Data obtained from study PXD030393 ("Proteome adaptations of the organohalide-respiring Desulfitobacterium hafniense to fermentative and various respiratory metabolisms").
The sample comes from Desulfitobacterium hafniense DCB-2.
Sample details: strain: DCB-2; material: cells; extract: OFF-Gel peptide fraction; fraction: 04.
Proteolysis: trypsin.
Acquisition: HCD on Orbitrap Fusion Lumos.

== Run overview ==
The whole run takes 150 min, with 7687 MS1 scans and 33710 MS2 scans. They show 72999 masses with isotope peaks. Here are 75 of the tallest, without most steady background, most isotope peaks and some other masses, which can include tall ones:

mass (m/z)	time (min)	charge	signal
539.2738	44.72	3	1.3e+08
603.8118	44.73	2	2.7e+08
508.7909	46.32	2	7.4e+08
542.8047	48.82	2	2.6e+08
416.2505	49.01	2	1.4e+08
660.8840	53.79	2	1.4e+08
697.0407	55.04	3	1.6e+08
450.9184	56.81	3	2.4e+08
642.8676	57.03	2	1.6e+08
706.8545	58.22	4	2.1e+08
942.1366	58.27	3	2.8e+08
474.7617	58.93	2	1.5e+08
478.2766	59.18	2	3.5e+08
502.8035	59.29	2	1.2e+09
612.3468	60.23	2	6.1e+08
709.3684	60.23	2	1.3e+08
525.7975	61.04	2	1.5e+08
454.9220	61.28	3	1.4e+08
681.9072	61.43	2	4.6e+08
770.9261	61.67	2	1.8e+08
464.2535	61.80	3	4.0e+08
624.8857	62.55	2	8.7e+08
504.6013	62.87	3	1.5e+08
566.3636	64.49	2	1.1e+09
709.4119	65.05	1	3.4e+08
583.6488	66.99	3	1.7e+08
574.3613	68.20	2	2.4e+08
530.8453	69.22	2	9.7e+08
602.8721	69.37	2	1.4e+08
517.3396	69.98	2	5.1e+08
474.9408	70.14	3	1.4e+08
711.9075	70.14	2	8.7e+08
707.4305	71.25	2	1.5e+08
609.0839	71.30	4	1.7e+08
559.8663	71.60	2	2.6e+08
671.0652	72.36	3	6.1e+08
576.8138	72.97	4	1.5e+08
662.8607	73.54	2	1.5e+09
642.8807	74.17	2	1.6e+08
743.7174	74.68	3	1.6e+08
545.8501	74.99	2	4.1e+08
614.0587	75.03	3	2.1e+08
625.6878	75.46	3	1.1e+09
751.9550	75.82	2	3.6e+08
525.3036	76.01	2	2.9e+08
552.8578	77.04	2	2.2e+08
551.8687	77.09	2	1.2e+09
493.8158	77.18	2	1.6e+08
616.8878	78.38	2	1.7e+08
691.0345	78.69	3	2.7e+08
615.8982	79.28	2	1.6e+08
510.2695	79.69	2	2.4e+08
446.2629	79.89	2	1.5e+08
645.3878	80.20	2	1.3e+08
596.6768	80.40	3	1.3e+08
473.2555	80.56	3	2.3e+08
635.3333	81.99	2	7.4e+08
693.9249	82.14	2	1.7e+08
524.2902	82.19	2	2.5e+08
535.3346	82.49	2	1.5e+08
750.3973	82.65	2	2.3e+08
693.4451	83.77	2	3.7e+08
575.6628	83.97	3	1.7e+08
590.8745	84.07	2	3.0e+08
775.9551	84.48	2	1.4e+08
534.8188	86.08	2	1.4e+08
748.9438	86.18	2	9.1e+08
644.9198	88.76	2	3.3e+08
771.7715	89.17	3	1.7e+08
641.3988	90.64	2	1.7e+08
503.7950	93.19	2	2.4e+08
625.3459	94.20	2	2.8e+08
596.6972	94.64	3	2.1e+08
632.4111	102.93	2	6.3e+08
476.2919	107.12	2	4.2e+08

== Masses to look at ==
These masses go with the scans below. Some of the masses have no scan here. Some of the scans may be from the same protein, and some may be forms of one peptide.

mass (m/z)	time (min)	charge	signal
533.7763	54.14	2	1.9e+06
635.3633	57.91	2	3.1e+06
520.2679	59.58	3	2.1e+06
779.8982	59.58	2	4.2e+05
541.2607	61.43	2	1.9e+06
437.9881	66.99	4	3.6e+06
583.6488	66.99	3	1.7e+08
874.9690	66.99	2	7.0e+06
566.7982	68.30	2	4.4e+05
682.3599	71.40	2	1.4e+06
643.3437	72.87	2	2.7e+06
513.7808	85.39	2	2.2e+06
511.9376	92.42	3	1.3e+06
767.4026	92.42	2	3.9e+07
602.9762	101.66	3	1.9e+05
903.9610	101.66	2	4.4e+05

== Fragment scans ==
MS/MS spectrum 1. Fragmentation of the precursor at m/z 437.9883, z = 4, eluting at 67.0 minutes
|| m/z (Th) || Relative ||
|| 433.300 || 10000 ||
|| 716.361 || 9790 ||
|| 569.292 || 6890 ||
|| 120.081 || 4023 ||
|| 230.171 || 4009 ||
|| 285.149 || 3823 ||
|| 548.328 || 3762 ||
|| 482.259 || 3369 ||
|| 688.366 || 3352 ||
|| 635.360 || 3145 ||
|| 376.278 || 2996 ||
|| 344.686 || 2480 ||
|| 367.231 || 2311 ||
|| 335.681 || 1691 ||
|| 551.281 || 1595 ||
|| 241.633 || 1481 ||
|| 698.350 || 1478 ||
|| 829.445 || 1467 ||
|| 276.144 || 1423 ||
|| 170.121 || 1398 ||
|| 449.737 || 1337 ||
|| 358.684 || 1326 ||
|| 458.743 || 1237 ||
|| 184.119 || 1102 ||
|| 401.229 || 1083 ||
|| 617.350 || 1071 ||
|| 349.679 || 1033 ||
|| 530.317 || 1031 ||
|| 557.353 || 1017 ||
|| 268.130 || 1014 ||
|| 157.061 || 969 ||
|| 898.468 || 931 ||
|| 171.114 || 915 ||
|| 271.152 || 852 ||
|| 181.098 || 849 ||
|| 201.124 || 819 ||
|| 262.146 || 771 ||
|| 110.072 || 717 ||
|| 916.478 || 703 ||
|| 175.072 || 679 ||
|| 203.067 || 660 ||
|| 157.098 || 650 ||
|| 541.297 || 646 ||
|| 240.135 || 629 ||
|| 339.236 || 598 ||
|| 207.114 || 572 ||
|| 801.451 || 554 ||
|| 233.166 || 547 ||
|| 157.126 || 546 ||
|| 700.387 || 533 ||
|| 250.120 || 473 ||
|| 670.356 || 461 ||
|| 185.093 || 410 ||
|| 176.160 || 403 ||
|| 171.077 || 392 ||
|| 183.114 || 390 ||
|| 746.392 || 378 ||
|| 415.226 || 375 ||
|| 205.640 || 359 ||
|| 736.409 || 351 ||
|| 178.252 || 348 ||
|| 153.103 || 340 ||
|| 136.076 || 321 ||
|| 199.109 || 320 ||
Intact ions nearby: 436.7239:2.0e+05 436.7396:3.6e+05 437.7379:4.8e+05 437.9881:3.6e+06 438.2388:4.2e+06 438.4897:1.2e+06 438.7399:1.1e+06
Likeliest peptide: (tmt)-HDSFISPTSDGK(tmt) (very high, 99%)
Source protein: Glutamine synthetase catalytic region (Dhaf_1327, B8G265)
Assigned peaks: 110.072 imm(H), 120.081 imm(F), 157.098 SP-28 internal, 171.114 PT-28 internal, 175.072 DS-28 internal, 181.098 PT-18 internal, 183.114 IS-18 internal, 184.119 b1^2, 185.093 SP internal, 199.109 PT internal, 201.124 IS internal, 203.067 DS internal, 230.171 cleaved tag, 241.633 b2^2, 276.144 b3-18^2, 285.149 b3^2, 339.236 a1, 349.679 b4-18^2, 358.684 b4^2, 367.231 b1, 376.278 y1, 415.226 b5^2, 433.300 y2, 449.737 b6-18^2, 458.743 b6^2, 482.259 b2, 530.317 y3-18, 541.297 a3, 548.328 y3, 551.281 b3-18, 569.292 b3, 617.350 y4-18, 635.360 y4, 688.366 a4, 698.350 b4-18, 716.361 b4, 736.409 y5, 801.451 a5, 829.445 b5, 898.468 b6-18, 916.478 b6

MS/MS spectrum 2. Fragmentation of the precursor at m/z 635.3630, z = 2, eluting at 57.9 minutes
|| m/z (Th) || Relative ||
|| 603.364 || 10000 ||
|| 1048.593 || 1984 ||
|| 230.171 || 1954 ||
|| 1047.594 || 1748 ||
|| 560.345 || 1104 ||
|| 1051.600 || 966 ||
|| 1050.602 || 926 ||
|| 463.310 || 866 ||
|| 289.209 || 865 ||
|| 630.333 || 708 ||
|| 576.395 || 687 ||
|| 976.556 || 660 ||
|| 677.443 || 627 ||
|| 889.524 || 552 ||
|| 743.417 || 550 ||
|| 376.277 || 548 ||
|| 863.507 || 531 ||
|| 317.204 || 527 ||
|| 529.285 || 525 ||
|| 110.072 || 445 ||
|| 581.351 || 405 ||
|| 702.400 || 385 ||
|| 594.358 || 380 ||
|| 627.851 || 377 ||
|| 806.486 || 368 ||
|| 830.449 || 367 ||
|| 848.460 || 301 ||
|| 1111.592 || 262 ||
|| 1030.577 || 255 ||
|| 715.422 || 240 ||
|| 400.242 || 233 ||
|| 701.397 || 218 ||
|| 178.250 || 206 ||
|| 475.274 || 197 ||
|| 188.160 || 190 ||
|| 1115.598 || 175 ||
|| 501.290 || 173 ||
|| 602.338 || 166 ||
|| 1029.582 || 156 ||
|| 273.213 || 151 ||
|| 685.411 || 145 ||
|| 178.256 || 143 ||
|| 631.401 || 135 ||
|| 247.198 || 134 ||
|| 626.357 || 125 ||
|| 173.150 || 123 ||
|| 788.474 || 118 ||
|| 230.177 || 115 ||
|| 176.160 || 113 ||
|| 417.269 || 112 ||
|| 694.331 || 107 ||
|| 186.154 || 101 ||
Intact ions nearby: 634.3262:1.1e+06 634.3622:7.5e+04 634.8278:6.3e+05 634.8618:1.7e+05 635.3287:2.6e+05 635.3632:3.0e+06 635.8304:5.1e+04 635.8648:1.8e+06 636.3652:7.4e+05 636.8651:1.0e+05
Likeliest peptide: (tmt)-SM(ox)ETISK(tmt) (high, 90%)
Source protein: Glutamine synthetase catalytic region (Dhaf_1327, B8G265)
Assigned peaks: 230.171 cleaved tag, 289.209 a1, 317.204 b1, 376.277 y1, 400.242 b2-64, 463.310 y2, 529.285 b3-64, 576.395 y3, 603.364 precursor-64^2, 626.357 precursor-18^2, 630.333 b4-64, 677.443 y4, 694.331 b4, 743.417 b5-64, 788.474 y5-18, 806.486 y5, 830.449 b6-64, 889.524 y6-64

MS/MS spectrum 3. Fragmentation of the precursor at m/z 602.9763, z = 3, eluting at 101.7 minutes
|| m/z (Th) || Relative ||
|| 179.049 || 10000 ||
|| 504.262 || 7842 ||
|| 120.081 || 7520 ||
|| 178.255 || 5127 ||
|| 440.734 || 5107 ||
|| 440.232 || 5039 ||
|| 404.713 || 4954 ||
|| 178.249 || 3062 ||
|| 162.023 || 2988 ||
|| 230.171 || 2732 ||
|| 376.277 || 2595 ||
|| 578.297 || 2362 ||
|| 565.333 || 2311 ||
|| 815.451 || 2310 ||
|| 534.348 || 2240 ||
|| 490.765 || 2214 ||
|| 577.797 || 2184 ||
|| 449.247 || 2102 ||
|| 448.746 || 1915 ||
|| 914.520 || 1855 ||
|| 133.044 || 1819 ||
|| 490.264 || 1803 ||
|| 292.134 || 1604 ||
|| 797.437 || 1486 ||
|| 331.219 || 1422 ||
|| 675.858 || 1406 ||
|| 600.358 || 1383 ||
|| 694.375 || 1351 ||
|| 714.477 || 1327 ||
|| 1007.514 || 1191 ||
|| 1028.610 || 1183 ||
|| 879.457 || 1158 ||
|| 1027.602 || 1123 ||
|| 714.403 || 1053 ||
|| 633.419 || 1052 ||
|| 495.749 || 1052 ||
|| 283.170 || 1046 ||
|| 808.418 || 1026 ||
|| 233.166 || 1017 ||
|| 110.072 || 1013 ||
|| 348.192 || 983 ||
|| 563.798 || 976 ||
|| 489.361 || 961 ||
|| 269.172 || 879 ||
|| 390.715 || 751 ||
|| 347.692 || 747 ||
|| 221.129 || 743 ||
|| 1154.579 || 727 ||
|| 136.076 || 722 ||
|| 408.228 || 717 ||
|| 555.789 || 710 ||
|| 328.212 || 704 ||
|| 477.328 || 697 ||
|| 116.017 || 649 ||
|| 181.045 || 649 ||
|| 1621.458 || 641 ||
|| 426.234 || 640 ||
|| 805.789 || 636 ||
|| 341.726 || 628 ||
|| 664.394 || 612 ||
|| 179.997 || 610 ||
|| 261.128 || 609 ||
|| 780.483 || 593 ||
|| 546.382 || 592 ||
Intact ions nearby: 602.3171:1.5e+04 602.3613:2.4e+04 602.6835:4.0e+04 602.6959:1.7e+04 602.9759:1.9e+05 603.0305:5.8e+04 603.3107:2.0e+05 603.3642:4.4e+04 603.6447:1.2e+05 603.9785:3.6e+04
Likeliest peptide: (tmt)-TPHENAQFLTFIC(cam) (moderate, 70%) / (tmt)-TPHENAQFLTFLC(cam) (very low, 25%)
Leucine and isoleucine cannot be told apart here.
Source protein: Glutamine synthetase catalytic region (Dhaf_1327, B8G265)
Assigned peaks for the first candidate: 110.072 imm(H), 120.081 imm(F), 133.044 imm(C(cam)), 179.049 y1, 230.171 cleaved tag, 283.170 b3^2, 292.134 y2, 331.219 b1, 347.692 b4^2, 404.713 b5^2, 440.232 b6^2, 440.734 b6^2 M+1, 495.749 b7-17^2, 504.262 b7^2, 565.333 b3, 577.797 b8^2, 578.297 b8^2 M+1, 675.858 b10-18^2, 694.375 b4, 808.418 b5, 879.457 b6, 1007.514 b7, 1154.579 b8

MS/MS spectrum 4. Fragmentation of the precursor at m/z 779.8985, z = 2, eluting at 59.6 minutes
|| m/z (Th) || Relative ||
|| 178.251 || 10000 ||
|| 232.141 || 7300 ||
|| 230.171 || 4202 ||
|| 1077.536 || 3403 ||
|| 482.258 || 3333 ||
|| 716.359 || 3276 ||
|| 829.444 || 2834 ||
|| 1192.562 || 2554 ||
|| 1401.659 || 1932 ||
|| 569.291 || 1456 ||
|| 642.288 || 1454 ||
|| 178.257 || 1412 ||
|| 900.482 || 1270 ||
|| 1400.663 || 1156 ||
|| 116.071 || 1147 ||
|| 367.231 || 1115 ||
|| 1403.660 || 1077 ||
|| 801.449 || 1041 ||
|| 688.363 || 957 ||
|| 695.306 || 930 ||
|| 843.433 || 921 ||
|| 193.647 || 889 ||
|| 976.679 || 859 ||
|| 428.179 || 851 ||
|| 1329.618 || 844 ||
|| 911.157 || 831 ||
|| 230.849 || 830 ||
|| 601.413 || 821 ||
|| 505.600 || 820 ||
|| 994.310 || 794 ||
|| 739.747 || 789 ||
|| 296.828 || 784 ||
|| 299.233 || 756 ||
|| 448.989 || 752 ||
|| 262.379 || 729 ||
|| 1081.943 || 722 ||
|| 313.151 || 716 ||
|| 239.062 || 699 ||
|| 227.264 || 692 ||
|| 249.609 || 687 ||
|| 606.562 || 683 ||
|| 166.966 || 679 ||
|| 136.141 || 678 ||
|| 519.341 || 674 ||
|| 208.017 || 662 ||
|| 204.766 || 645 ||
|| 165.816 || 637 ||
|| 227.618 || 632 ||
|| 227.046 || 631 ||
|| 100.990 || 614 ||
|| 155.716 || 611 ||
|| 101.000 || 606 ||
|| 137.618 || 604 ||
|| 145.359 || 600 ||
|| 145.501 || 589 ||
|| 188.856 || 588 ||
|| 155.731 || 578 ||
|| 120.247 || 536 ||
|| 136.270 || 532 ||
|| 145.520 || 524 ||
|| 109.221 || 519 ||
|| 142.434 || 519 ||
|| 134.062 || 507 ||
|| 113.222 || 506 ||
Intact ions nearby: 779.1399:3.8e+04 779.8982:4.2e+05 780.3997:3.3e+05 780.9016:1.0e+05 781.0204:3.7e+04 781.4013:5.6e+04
Likeliest peptide: (tmt)-HDSFIAPTNDGR (very high, 99%)
Source protein: a variant or close relative of Glutamine synthetase catalytic region (Dhaf_1327, B8G265)
Assigned peaks: 230.171 cleaved tag, 232.141 y2, 313.151 PTN internal, 367.231 b1, 428.179 PTND internal, 482.258 b2, 569.291 b3, 642.288 y6-17, 688.363 a4, 716.359 b4, 801.449 a5, 829.444 b5, 843.433 y8, 900.482 b6, 1077.536 y10, 1192.562 y11

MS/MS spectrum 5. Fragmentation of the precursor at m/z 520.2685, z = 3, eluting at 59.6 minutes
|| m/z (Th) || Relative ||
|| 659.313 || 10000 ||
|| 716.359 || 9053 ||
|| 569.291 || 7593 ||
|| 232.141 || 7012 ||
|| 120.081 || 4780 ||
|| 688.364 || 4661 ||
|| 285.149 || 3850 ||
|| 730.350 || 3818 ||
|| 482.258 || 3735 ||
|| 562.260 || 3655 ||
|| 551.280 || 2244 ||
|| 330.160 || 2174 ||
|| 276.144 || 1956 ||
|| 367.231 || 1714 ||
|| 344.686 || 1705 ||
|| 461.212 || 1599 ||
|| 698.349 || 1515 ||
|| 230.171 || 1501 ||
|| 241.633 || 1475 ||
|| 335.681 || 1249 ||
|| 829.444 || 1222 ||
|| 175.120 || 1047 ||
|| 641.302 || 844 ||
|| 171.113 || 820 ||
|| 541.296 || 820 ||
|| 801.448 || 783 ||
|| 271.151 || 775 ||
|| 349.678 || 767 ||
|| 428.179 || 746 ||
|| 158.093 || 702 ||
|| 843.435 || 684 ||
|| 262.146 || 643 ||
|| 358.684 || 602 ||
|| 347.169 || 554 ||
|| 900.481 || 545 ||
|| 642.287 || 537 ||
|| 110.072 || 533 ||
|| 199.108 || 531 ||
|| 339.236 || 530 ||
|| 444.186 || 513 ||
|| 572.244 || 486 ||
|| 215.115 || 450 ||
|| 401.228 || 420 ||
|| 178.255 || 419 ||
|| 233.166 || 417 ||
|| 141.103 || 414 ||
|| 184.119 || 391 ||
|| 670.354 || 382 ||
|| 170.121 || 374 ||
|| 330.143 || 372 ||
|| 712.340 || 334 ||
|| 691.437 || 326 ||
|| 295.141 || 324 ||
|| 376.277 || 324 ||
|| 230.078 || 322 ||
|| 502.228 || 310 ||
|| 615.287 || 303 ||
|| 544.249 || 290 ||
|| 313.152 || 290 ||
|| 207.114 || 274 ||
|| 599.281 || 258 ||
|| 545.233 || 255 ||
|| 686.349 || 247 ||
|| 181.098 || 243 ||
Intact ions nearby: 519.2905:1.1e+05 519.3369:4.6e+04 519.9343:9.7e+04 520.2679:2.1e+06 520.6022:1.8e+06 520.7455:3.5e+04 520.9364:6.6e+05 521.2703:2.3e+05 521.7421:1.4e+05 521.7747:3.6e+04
Same neutral mass as scan 4, at another charge and at about the same time. Shared peaks include that scan's b1, b2, b3, b4, b5, b6, y2 and y8.
Likeliest peptide: (tmt)-HDSFIAPTNDGR (very high, 99%)
Source protein: a variant or close relative of Glutamine synthetase catalytic region (Dhaf_1327, B8G265)
Assigned peaks: 110.072 imm(H), 120.081 imm(F), 158.093 y1-17, 171.113 PT-28 internal, 175.120 y1, 181.098 PT-18 internal, 184.119 b1^2, 199.108 PT internal, 215.115 y2-17, 230.078 ND internal, 230.171 cleaved tag, 232.141 y2, 241.633 b2^2, 276.144 b3-18^2, 285.149 b3^2, 295.141 PTN-18 internal, 313.152 PTN internal, 330.143 y3-17, 330.160 y6^2, 339.236 a1, 347.169 y3, 349.678 b4-18^2, 358.684 b4^2, 367.231 b1, 428.179 PTND internal, 444.186 y4-17, 461.212 y4, 482.258 b2, 541.296 a3, 544.249 y5-18, 545.233 y5-17, 551.280 b3-18, 562.260 y5, 569.291 b3, 641.302 y6-18, 642.287 y6-17, 659.313 y6, 688.364 a4, 698.349 b4-18, 712.340 y7-18, 716.359 b4, 730.350 y7, 801.448 a5, 829.444 b5, 843.435 y8, 900.481 b6

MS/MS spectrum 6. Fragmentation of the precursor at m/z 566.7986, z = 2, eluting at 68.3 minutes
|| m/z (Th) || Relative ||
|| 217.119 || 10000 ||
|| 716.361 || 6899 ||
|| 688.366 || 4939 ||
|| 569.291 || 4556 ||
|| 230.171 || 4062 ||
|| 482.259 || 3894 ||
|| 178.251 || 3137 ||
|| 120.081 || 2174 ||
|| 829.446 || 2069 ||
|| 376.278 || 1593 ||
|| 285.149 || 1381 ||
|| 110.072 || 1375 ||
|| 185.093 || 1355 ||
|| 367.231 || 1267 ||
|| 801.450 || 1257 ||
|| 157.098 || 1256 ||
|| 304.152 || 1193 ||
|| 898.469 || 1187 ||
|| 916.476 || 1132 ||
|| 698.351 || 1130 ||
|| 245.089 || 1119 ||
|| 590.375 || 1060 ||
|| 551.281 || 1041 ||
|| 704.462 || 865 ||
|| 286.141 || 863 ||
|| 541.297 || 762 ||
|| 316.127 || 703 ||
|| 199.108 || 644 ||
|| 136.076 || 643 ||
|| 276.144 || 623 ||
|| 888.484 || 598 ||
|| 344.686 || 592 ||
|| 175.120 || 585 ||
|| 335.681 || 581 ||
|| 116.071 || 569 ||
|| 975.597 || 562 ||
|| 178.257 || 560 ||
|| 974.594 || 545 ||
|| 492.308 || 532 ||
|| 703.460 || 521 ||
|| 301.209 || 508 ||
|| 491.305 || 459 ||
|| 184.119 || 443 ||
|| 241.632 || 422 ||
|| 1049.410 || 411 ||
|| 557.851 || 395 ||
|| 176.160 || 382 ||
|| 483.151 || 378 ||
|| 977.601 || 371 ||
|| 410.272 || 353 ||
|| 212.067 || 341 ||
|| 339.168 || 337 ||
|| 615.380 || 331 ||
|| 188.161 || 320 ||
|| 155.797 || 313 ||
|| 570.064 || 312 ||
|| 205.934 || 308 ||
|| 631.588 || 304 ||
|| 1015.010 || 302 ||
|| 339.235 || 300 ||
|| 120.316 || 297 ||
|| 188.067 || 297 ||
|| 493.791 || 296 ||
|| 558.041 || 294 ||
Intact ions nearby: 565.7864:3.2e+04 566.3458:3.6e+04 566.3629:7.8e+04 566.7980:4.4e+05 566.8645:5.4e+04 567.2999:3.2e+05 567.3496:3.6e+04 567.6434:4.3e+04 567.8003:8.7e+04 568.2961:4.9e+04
Against scan 1, this peptide measures about 616.34 Da lighter. Recurring here: that scan's b1, b2, b3, b4, b5 and b6.
Likeliest peptide: (tmt)-HDSFISPT (very high, 99%)
Source protein: Glutamine synthetase catalytic region (Dhaf_1327, B8G265)
Assigned peaks: 110.072 imm(H), 120.081 imm(F), 157.098 SP-28 internal, 185.093 SP internal, 199.108 y2-18, 217.119 y2, 230.171 cleaved tag, 286.141 y3-18, 304.152 y3, 339.235 a1, 367.231 b1, 482.259 b2, 541.297 a3, 551.281 b3-18, 569.291 b3, 688.366 a4, 698.351 b4-18, 716.361 b4, 801.450 a5, 829.446 b5, 888.484 a6, 898.469 b6-18, 916.476 b6

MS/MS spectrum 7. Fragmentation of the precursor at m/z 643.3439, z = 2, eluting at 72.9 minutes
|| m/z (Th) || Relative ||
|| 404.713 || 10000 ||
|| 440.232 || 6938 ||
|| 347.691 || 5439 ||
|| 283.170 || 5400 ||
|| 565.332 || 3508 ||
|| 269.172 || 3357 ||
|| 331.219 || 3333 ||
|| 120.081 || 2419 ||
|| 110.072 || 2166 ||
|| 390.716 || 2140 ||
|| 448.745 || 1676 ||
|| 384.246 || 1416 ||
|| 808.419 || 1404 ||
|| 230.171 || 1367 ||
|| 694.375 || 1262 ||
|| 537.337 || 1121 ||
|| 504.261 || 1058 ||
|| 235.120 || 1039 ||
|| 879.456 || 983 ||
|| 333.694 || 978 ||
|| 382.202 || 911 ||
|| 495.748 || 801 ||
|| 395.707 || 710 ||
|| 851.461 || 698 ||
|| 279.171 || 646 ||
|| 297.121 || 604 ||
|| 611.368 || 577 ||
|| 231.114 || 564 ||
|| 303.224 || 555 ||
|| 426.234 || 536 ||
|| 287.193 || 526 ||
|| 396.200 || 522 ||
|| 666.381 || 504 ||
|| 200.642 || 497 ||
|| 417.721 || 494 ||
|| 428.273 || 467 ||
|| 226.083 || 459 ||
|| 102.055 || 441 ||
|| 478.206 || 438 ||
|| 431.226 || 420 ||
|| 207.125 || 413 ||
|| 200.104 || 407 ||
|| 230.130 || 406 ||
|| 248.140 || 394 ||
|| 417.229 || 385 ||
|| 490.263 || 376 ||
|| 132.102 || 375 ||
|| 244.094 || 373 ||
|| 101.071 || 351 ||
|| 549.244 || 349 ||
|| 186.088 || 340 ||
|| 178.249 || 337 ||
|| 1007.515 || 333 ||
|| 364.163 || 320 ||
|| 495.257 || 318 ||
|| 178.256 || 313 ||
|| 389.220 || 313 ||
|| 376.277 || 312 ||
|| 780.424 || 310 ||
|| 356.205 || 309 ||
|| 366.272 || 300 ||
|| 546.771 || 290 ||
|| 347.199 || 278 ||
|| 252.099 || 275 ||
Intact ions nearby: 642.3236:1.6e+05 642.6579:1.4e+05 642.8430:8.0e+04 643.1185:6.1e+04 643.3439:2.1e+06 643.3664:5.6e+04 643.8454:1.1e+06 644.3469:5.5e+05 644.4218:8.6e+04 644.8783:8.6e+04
Likeliest peptide: (tmt)-TPHENAQFL (very high, 99%)
Source protein: Glutamine synthetase catalytic region (Dhaf_1327, B8G265)
Assigned peaks: 101.071 imm(Q), 102.055 imm(E), 110.072 imm(H), 120.081 imm(F), 132.102 y1, 186.088 NA internal, 200.104 AQ internal, 207.125 PH-28 internal, 226.083 EN-18 internal, 230.171 cleaved tag, 235.120 PH internal, 244.094 EN internal, 279.171 y2, 303.224 a1, 331.219 b1, 347.691 b4^2, 364.163 PHE internal, 389.220 y3-18, 395.707 b5-18^2, 396.200 b5-17^2, 404.713 b5^2, 428.273 b2, 431.226 b6-18^2, 440.232 b6^2, 478.206 PHEN internal, 495.257 b7-18^2, 495.748 b7-17^2, 504.261 b7^2, 537.337 a3, 549.244 PHENA internal, 565.332 b3, 666.381 a4, 694.375 b4, 780.424 a5, 808.419 b5, 851.461 a6, 879.456 b6, 1007.515 b7

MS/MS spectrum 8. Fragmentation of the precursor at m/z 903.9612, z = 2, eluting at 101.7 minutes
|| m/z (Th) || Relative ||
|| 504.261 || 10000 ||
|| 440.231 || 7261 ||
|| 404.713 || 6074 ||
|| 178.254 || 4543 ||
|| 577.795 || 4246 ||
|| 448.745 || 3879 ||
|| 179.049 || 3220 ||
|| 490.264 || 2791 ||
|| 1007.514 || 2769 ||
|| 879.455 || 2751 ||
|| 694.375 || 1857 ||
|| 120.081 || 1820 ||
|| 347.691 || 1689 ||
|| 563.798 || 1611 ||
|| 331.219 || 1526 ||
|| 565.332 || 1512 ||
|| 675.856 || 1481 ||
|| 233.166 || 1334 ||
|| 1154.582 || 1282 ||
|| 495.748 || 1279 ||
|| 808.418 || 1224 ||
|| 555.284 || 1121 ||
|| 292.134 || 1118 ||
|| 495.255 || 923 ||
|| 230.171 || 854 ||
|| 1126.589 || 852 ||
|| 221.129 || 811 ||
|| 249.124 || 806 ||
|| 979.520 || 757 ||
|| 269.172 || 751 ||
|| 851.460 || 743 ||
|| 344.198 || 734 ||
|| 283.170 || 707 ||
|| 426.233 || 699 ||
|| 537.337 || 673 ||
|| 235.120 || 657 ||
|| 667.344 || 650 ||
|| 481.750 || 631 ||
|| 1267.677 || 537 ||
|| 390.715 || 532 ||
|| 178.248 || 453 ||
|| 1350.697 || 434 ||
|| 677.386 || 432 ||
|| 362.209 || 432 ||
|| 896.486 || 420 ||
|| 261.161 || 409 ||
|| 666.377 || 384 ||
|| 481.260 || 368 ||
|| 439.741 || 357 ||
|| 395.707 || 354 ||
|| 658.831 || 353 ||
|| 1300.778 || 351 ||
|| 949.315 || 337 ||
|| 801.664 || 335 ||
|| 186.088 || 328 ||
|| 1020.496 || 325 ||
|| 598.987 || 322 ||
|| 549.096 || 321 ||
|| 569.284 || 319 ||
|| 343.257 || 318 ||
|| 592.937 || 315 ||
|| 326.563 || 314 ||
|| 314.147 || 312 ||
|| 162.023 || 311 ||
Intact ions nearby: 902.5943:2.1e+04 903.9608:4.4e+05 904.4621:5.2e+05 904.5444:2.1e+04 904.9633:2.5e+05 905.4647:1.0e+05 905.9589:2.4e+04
Relative to scan 7, the neutral mass is about 521.23 Da heavier. The peaks in common include scan 7's b1, b3, b4, b5, b6, b6^2, b7 and b7^2.
Likeliest peptide: (tmt)-TPHENAQFLTFIC(cam) (moderate, 70%) / (tmt)-TPHENAQFLTFLC(cam) (very low, 25%)
Leucine and isoleucine cannot be told apart here.
Source protein: Glutamine synthetase catalytic region (Dhaf_1327, B8G265)
Assigned peaks for the first candidate: 120.081 imm(F), 179.049 y1, 186.088 NA internal, 221.129 TF-28 internal, 230.171 cleaved tag, 233.166 FL-28 internal, 235.120 PH internal, 249.124 TF internal, 261.161 FL internal, 292.134 y2, 314.147 NAQ internal, 331.219 b1, 344.198 FLT-18 internal, 362.209 FLT internal, 440.231 b6^2, 495.255 b7-18^2, 495.748 b7-17^2, 504.261 b7^2, 537.337 a3, 565.332 b3, 569.284 b8-17^2, 577.795 b8^2, 666.377 a4, 675.856 b10-18^2, 694.375 b4, 808.418 b5, 851.460 a6, 879.455 b6, 979.520 a7, 1007.514 b7, 1126.589 a8, 1154.582 b8, 1267.677 b9, 1350.697 b10-18

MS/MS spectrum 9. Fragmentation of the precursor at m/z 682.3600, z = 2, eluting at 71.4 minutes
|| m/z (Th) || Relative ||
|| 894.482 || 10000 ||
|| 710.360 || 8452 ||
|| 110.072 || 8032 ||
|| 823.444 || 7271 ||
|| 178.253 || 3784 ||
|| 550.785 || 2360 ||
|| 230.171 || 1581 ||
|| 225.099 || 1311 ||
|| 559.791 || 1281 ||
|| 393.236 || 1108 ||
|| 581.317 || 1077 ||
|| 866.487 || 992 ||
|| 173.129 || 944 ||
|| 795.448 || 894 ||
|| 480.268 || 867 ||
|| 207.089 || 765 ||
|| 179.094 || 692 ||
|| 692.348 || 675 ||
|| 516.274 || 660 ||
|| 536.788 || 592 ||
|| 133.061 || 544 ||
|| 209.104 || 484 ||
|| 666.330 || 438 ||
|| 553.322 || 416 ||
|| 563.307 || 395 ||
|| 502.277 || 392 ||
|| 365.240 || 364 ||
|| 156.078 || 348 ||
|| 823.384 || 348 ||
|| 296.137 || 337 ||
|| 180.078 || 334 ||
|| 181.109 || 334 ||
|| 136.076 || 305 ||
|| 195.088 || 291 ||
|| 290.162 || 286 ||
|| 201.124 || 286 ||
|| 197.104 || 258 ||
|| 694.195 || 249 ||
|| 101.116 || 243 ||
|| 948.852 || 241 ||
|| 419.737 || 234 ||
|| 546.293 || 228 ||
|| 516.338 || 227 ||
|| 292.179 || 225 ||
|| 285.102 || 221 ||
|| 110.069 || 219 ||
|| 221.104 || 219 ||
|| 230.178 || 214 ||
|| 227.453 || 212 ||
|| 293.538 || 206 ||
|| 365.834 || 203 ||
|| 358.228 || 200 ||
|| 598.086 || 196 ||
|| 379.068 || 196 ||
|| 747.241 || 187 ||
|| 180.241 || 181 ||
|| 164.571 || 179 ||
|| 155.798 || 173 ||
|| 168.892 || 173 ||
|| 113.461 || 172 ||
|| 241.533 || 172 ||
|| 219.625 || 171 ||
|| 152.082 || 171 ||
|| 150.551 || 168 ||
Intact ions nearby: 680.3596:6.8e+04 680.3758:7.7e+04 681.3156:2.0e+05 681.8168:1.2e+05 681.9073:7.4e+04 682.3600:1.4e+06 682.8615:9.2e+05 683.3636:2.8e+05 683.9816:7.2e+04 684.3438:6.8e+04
Likeliest peptide: (tmt)-YSTELAHSIN (very high, 99%)
Source protein: Glutamine synthetase catalytic region (Dhaf_1327, B8G265)
Assigned peaks: 110.072 imm(H), 133.061 y1, 136.076 imm(Y), 173.129 SI-28 internal, 181.109 AH-28 internal, 197.104 HS-28 internal, 201.124 SI internal, 207.089 HS-18 internal, 209.104 AH internal, 225.099 HS internal, 230.171 cleaved tag, 296.137 AHS internal, 365.240 a1, 393.236 b1, 480.268 b2, 516.274 b7^2, 550.785 b8-18^2, 553.322 a3, 559.791 b8^2, 563.307 b3-18, 581.317 b3, 692.348 b4-18, 710.360 b4, 795.448 a5, 823.444 b5, 866.487 a6, 894.482 b6

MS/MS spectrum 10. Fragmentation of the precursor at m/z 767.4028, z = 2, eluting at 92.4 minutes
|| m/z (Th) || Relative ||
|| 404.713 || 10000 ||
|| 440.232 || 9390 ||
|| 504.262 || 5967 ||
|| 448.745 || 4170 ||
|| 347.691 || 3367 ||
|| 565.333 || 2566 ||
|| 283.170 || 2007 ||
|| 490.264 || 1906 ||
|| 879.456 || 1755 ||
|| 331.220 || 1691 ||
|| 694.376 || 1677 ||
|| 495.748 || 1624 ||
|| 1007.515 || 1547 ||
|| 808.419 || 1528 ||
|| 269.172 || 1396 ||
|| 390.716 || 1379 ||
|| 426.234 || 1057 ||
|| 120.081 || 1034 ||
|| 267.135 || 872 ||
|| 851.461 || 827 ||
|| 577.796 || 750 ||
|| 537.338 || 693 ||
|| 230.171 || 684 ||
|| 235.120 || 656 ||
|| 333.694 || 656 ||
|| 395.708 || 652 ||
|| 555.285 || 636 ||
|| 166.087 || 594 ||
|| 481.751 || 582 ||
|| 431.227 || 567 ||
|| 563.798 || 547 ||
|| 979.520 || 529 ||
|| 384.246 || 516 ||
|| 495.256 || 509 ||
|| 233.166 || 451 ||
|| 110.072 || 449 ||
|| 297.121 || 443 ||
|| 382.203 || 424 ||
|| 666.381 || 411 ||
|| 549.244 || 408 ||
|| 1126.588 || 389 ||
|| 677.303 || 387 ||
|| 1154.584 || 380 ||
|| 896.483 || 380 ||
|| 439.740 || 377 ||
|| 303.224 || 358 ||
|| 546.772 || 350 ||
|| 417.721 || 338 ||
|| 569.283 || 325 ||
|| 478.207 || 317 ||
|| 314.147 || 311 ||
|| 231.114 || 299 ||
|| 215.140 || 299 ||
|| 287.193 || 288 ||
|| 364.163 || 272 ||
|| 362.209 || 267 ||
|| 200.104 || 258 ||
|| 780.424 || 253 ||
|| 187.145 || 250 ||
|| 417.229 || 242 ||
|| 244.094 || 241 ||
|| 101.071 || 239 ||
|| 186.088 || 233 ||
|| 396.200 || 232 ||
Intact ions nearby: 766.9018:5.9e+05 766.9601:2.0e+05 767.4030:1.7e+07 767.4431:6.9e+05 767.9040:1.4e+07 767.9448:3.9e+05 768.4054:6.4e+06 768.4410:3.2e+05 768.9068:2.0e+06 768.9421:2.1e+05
Relative to scan 7, the neutral mass is about 248.12 Da heavier. The peaks in common include scan 7's b3, b4, b5, b5^2, b6, b6^2, b7 and b7^2.
Likeliest peptide: (tmt)-TPHENAQFLTF (very high, 99%)
Source protein: Glutamine synthetase catalytic region (Dhaf_1327, B8G265)
Assigned peaks: 101.071 imm(Q), 110.072 imm(H), 120.081 imm(F), 166.087 y1, 186.088 NA internal, 187.145 LT-28 internal, 200.104 AQ internal, 215.140 LT internal, 230.171 cleaved tag, 235.120 PH internal, 244.094 EN internal, 267.135 y2, 303.224 a1, 314.147 NAQ internal, 331.220 b1, 362.209 y3-18, 364.163 PHE internal, 395.708 b5-18^2, 396.200 b5-17^2, 404.713 b5^2, 431.227 b6-18^2, 440.232 b6^2, 478.207 PHEN internal, 495.256 b7-18^2, 495.748 b7-17^2, 504.262 b7^2, 537.338 a3, 549.244 PHENA internal, 565.333 b3, 569.283 b8-17^2, 577.796 b8^2, 666.381 a4, 677.303 PHENAQ internal, 694.376 b4, 780.424 a5, 808.419 b5, 851.461 a6, 879.456 b6, 979.520 a7, 1007.515 b7, 1126.588 a8, 1154.584 b8

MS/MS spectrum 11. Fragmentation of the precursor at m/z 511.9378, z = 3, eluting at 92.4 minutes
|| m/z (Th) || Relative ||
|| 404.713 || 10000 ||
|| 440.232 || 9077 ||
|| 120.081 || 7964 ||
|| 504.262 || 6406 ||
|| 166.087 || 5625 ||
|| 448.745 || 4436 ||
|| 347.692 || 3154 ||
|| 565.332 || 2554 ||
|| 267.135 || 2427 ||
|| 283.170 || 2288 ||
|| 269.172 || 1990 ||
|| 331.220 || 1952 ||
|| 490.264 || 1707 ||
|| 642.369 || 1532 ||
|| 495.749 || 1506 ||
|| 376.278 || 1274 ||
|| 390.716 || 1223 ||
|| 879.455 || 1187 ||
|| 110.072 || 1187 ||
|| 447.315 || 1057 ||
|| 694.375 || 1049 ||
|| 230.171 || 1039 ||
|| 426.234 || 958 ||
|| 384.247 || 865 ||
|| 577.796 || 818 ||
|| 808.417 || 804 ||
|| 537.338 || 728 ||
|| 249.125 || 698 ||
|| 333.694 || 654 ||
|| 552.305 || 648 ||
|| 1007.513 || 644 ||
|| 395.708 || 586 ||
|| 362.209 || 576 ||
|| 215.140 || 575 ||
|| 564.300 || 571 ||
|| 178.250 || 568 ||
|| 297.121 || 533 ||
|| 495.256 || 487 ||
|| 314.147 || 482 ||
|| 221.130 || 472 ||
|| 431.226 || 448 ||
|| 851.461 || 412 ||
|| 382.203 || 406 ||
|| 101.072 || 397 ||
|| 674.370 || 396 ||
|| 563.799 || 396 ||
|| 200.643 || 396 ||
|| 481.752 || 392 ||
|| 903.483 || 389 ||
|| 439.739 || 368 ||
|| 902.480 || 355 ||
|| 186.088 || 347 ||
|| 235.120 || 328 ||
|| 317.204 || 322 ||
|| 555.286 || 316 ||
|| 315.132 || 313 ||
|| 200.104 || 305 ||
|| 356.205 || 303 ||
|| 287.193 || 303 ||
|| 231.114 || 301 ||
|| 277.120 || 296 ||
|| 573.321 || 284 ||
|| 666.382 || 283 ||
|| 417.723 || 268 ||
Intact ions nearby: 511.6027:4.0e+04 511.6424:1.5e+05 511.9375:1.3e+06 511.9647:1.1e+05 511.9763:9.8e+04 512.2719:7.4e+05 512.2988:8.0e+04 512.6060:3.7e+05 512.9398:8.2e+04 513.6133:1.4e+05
Same neutral mass as scan 10, at another charge and at about the same time. Shared peaks include scan 10's b5^2, b6, b6^2, b7, b7^2, b8^2, y1 and y2.
Likeliest peptide: (tmt)-TPHENAQFLTF (very high, 99%)
Source protein: Glutamine synthetase catalytic region (Dhaf_1327, B8G265)
Assigned peaks: 101.072 imm(Q), 110.072 imm(H), 120.081 imm(F), 166.087 y1, 186.088 NA internal, 200.104 AQ internal, 215.140 LT internal, 230.171 cleaved tag, 235.120 PH internal, 249.125 y2-18, 267.135 y2, 283.170 b3^2, 297.121 ENA-18 internal, 314.147 NAQ internal, 315.132 ENA internal, 331.220 b1, 347.692 b4^2, 362.209 y3-18, 395.708 b5-18^2, 404.713 b5^2, 431.226 b6-18^2, 440.232 b6^2, 495.256 b7-18^2, 495.749 b7-17^2, 504.262 b7^2, 537.338 a3, 565.332 b3, 577.796 b8^2, 666.382 a4, 694.375 b4, 808.417 b5, 851.461 a6, 879.455 b6, 1007.513 b7

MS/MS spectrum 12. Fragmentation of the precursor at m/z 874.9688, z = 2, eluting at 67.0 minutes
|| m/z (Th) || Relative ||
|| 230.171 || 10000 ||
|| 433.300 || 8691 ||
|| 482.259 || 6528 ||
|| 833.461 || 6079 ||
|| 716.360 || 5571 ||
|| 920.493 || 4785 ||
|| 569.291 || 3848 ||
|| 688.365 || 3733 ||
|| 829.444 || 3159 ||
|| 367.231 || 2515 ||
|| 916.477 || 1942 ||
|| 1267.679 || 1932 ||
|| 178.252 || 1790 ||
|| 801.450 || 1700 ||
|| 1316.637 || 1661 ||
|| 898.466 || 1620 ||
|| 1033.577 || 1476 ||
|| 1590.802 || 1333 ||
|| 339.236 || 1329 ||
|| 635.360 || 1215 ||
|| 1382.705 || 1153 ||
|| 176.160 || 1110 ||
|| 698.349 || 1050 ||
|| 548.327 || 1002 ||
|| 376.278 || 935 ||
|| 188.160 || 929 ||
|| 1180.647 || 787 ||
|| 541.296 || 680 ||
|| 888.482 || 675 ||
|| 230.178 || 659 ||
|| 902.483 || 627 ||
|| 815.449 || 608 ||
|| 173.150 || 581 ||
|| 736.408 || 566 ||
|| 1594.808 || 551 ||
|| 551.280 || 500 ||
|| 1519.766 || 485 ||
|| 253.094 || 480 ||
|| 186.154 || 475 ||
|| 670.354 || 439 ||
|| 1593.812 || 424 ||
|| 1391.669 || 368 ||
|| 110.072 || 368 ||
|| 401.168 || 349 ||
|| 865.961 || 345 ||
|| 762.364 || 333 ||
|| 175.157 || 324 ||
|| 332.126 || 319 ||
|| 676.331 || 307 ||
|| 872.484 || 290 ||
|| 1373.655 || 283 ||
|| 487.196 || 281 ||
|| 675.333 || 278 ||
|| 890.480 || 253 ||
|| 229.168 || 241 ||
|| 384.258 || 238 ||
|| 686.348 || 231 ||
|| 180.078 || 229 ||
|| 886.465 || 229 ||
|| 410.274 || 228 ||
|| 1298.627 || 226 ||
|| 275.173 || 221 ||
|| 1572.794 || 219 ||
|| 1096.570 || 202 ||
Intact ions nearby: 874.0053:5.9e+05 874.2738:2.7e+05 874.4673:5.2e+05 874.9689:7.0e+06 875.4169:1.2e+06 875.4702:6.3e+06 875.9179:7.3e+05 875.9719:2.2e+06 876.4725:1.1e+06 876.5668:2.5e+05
The same neutral mass as scan 1, at another charge and at about the same time. The peaks in common include that scan's b4, b5, b6, y1, y2, y3, y4 and y5.
Likeliest peptide: (tmt)-HDSFISPTSDGK(tmt) (very high, 99%)
Source protein: Glutamine synthetase catalytic region (Dhaf_1327, B8G265)
Assigned peaks: 110.072 imm(H), 230.171 cleaved tag, 339.236 a1, 367.231 b1, 376.278 y1, 401.168 PTSD internal, 433.300 y2, 482.259 b2, 541.296 a3, 548.327 y3, 551.280 b3-18, 569.291 b3, 635.360 y4, 688.365 a4, 698.349 b4-18, 716.360 b4, 736.408 y5, 801.450 a5, 815.449 y6-18, 829.444 b5, 833.461 y6, 865.961 precursor-18^2, 888.482 a6, 898.466 b6-18, 902.483 y7-18, 916.477 b6, 920.493 y7, 1033.577 y8, 1096.570 b8-18, 1180.647 y9, 1267.679 y10, 1298.627 b10-18, 1316.637 b10, 1373.655 b11, 1382.705 y11

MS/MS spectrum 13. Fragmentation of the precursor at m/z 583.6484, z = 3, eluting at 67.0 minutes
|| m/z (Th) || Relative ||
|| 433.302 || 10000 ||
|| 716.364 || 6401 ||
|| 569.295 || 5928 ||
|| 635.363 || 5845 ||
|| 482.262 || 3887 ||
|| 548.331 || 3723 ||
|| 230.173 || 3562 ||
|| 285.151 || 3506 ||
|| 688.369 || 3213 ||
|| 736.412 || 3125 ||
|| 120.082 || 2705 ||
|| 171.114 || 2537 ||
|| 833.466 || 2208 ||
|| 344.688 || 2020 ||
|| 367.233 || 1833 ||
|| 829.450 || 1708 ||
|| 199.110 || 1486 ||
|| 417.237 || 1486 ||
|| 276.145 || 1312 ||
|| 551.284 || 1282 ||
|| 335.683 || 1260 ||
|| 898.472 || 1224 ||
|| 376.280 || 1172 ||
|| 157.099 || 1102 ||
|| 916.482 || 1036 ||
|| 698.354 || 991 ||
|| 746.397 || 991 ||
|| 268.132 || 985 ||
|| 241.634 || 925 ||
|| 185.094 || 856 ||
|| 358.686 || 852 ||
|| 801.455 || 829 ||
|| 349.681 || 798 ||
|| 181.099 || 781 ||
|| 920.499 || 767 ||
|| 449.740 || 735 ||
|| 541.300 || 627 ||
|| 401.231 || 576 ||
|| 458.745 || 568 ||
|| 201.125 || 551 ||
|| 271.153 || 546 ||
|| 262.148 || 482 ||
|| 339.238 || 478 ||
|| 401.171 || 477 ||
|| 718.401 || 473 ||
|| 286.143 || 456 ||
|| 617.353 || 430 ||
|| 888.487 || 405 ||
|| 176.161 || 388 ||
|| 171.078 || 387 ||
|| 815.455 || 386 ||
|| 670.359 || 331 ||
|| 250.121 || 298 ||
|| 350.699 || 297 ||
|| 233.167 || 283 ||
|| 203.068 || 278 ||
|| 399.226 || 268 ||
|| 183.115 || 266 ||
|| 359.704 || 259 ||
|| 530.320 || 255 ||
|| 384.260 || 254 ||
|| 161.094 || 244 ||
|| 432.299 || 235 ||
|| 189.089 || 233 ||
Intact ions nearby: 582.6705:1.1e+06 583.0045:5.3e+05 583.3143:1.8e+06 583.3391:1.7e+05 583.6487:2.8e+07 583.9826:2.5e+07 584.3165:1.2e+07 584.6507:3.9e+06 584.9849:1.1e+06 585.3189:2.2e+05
The same neutral mass as scan 12, at another charge and at about the same time. Recurring here: that scan's b6, y1, y2, y3, y4, y5, y6 and y7.
Likeliest peptide: (tmt)-HDSFISPTSDGK(tmt) (very high, 99%)
Source protein: Glutamine synthetase catalytic region (Dhaf_1327, B8G265)
Assigned peaks: 120.082 imm(F), 157.099 SP-28 internal, 161.094 TS-28 internal, 171.078 TS-18 internal, 171.114 PT-28 internal, 181.099 PT-18 internal, 183.115 IS-18 internal, 185.094 SP internal, 189.089 TS internal, 199.110 PT internal, 201.125 IS internal, 203.068 DS internal, 230.173 cleaved tag, 241.634 b2^2, 268.132 SPT-18 internal, 276.145 b3-18^2, 285.151 b3^2, 286.143 SPT internal, 339.238 a1, 349.681 b4-18^2, 358.686 b4^2, 359.704 y5-18^2, 367.233 b1, 376.280 y1, 399.226 ISPT internal, 401.171 PTSD internal, 417.237 y6^2, 433.302 y2, 449.740 b6-18^2, 458.745 b6^2, 482.262 b2, 530.320 y3-18, 541.300 a3, 548.331 y3, 551.284 b3-18, 569.295 b3, 617.353 y4-18, 635.363 y4, 688.369 a4, 698.354 b4-18, 716.364 b4, 718.401 y5-18, 736.412 y5, 801.455 a5, 815.455 y6-18, 829.450 b5, 833.466 y6, 888.487 a6, 898.472 b6-18, 916.482 b6, 920.499 y7

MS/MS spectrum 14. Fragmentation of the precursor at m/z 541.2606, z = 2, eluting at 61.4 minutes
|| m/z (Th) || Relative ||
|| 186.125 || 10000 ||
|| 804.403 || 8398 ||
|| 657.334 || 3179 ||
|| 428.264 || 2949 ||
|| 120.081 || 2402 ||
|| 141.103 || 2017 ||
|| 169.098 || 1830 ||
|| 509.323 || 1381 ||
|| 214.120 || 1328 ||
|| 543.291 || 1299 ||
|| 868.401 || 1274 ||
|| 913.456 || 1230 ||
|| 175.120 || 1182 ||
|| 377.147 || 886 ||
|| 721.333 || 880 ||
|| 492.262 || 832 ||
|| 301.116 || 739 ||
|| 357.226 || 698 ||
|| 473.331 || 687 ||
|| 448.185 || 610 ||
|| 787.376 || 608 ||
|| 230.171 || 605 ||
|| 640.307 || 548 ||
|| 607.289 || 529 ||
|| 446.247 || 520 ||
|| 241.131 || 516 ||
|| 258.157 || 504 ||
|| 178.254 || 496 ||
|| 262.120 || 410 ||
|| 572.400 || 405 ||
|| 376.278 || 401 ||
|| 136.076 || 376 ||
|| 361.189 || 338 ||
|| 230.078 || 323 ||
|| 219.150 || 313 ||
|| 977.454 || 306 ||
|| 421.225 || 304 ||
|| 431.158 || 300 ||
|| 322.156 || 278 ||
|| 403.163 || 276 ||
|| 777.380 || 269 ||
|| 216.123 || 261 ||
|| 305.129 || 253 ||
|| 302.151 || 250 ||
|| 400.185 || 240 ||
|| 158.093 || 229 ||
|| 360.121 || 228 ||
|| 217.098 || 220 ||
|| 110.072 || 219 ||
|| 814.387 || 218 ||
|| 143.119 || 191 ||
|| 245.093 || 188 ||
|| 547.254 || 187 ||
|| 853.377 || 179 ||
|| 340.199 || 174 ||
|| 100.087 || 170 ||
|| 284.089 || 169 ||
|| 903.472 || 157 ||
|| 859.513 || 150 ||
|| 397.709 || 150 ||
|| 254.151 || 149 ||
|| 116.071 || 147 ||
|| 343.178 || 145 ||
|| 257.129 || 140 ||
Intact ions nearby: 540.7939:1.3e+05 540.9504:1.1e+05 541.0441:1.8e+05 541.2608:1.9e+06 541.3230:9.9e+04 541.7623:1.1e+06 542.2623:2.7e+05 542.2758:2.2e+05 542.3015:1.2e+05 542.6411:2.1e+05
Likeliest peptide: NVFNDAVM(ox)R (very high, 99%)
Source protein: Glutamine synthetase catalytic region (Dhaf_1327, B8G265)
Assigned peaks: 120.081 imm(F), 158.093 y1-17, 175.120 y1, 186.125 a2, 214.120 b2, 258.157 y2-64, 301.116 NDA internal, 305.129 y2-17, 322.156 y2, 343.178 b3-18, 357.226 y3-64, 361.189 b3, 377.147 FND internal, 400.185 NDAV internal, 421.225 y3, 428.264 y4-64, 448.185 FNDA internal, 492.262 y4, 543.291 y5-64, 607.289 y5, 657.334 y6-64, 721.333 y6, 804.403 y7-64, 868.401 y7, 903.472 y8-64

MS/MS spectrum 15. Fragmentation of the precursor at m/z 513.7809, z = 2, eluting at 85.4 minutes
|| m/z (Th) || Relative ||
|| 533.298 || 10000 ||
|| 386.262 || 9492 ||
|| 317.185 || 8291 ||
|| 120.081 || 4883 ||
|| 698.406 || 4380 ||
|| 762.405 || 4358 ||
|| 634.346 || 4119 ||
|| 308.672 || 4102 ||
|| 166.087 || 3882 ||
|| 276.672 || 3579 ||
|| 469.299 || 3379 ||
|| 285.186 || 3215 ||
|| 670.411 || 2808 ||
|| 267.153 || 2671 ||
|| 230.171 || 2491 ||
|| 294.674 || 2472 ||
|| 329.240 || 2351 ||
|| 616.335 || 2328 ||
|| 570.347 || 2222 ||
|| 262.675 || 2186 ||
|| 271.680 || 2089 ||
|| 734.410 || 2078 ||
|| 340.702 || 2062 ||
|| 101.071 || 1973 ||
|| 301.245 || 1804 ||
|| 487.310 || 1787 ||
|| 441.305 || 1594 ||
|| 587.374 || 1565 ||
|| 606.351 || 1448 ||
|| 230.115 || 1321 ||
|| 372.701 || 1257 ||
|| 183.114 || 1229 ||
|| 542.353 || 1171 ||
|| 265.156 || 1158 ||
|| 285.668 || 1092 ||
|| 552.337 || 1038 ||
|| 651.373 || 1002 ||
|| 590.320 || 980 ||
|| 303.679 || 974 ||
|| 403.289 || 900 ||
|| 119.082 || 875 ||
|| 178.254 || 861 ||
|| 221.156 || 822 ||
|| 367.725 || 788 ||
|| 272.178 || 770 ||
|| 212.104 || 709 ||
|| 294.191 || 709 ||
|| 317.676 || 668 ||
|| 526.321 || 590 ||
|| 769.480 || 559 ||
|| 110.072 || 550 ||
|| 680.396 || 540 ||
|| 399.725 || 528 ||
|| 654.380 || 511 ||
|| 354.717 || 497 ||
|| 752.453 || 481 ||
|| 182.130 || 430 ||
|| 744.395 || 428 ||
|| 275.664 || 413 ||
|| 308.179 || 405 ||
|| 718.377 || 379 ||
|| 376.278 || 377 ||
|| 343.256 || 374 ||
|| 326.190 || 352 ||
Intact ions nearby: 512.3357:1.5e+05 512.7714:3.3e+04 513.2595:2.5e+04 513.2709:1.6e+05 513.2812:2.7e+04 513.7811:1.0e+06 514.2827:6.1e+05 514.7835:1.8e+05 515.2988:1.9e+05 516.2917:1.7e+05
Likeliest peptide: (tmt)-VGM(ox)TQVF (very high, 99%)
Source protein: Large ribosomal subunit protein uL3 (rplC, Q250N2)
Assigned peaks: 101.071 imm(Q), 120.081 imm(F), 166.087 y1, 230.171 cleaved tag, 265.156 y2, 301.245 a1, 329.240 b1, 386.262 b2, 469.299 b3-64, 533.298 b3, 570.347 b4-64, 606.351 a4, 616.335 b4-18, 634.346 b4, 698.406 b5-64, 734.410 a5, 744.395 b5-18, 762.405 b5

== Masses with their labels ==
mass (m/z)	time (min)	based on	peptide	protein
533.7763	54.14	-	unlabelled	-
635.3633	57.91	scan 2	(tmt)-SM(ox)ETISK(tmt)	Glutamine synthetase catalytic region (B8G265)
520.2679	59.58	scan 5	(tmt)-HDSFIAPTNDGR	a variant or close relative of Glutamine synthetase catalytic region (B8G265)
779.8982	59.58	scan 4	(tmt)-HDSFIAPTNDGR	a variant or close relative of Glutamine synthetase catalytic region (B8G265)
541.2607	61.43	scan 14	NVFNDAVM(ox)R	Glutamine synthetase catalytic region (B8G265)
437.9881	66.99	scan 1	(tmt)-HDSFISPTSDGK(tmt)	Glutamine synthetase catalytic region (B8G265)
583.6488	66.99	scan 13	(tmt)-HDSFISPTSDGK(tmt)	Glutamine synthetase catalytic region (B8G265)
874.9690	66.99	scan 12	(tmt)-HDSFISPTSDGK(tmt)	Glutamine synthetase catalytic region (B8G265)
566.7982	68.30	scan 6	(tmt)-HDSFISPT	Glutamine synthetase catalytic region (B8G265)
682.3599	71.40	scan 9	(tmt)-YSTELAHSIN	Glutamine synthetase catalytic region (B8G265)
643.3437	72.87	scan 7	(tmt)-TPHENAQFL	Glutamine synthetase catalytic region (B8G265)
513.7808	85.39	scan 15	(tmt)-VGM(ox)TQVF	rplC
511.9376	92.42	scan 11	(tmt)-TPHENAQFLTF	Glutamine synthetase catalytic region (B8G265)
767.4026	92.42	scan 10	(tmt)-TPHENAQFLTF	Glutamine synthetase catalytic region (B8G265)
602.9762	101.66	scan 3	(tmt)-TPHENAQFLTFIC(cam) (I or L uncertain)	Glutamine synthetase catalytic region (B8G265)
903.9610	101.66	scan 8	(tmt)-TPHENAQFLTFIC(cam) (I or L uncertain)	Glutamine synthetase catalytic region (B8G265)

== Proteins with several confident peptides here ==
- Scans 1, 2, 3, 4, 5, 6, 7, 8, 9, 10, 11, 12, 13 and 14: 9 peptides of Glutamine synthetase catalytic region (Dhaf_1327, B8G265) or of its close relatives.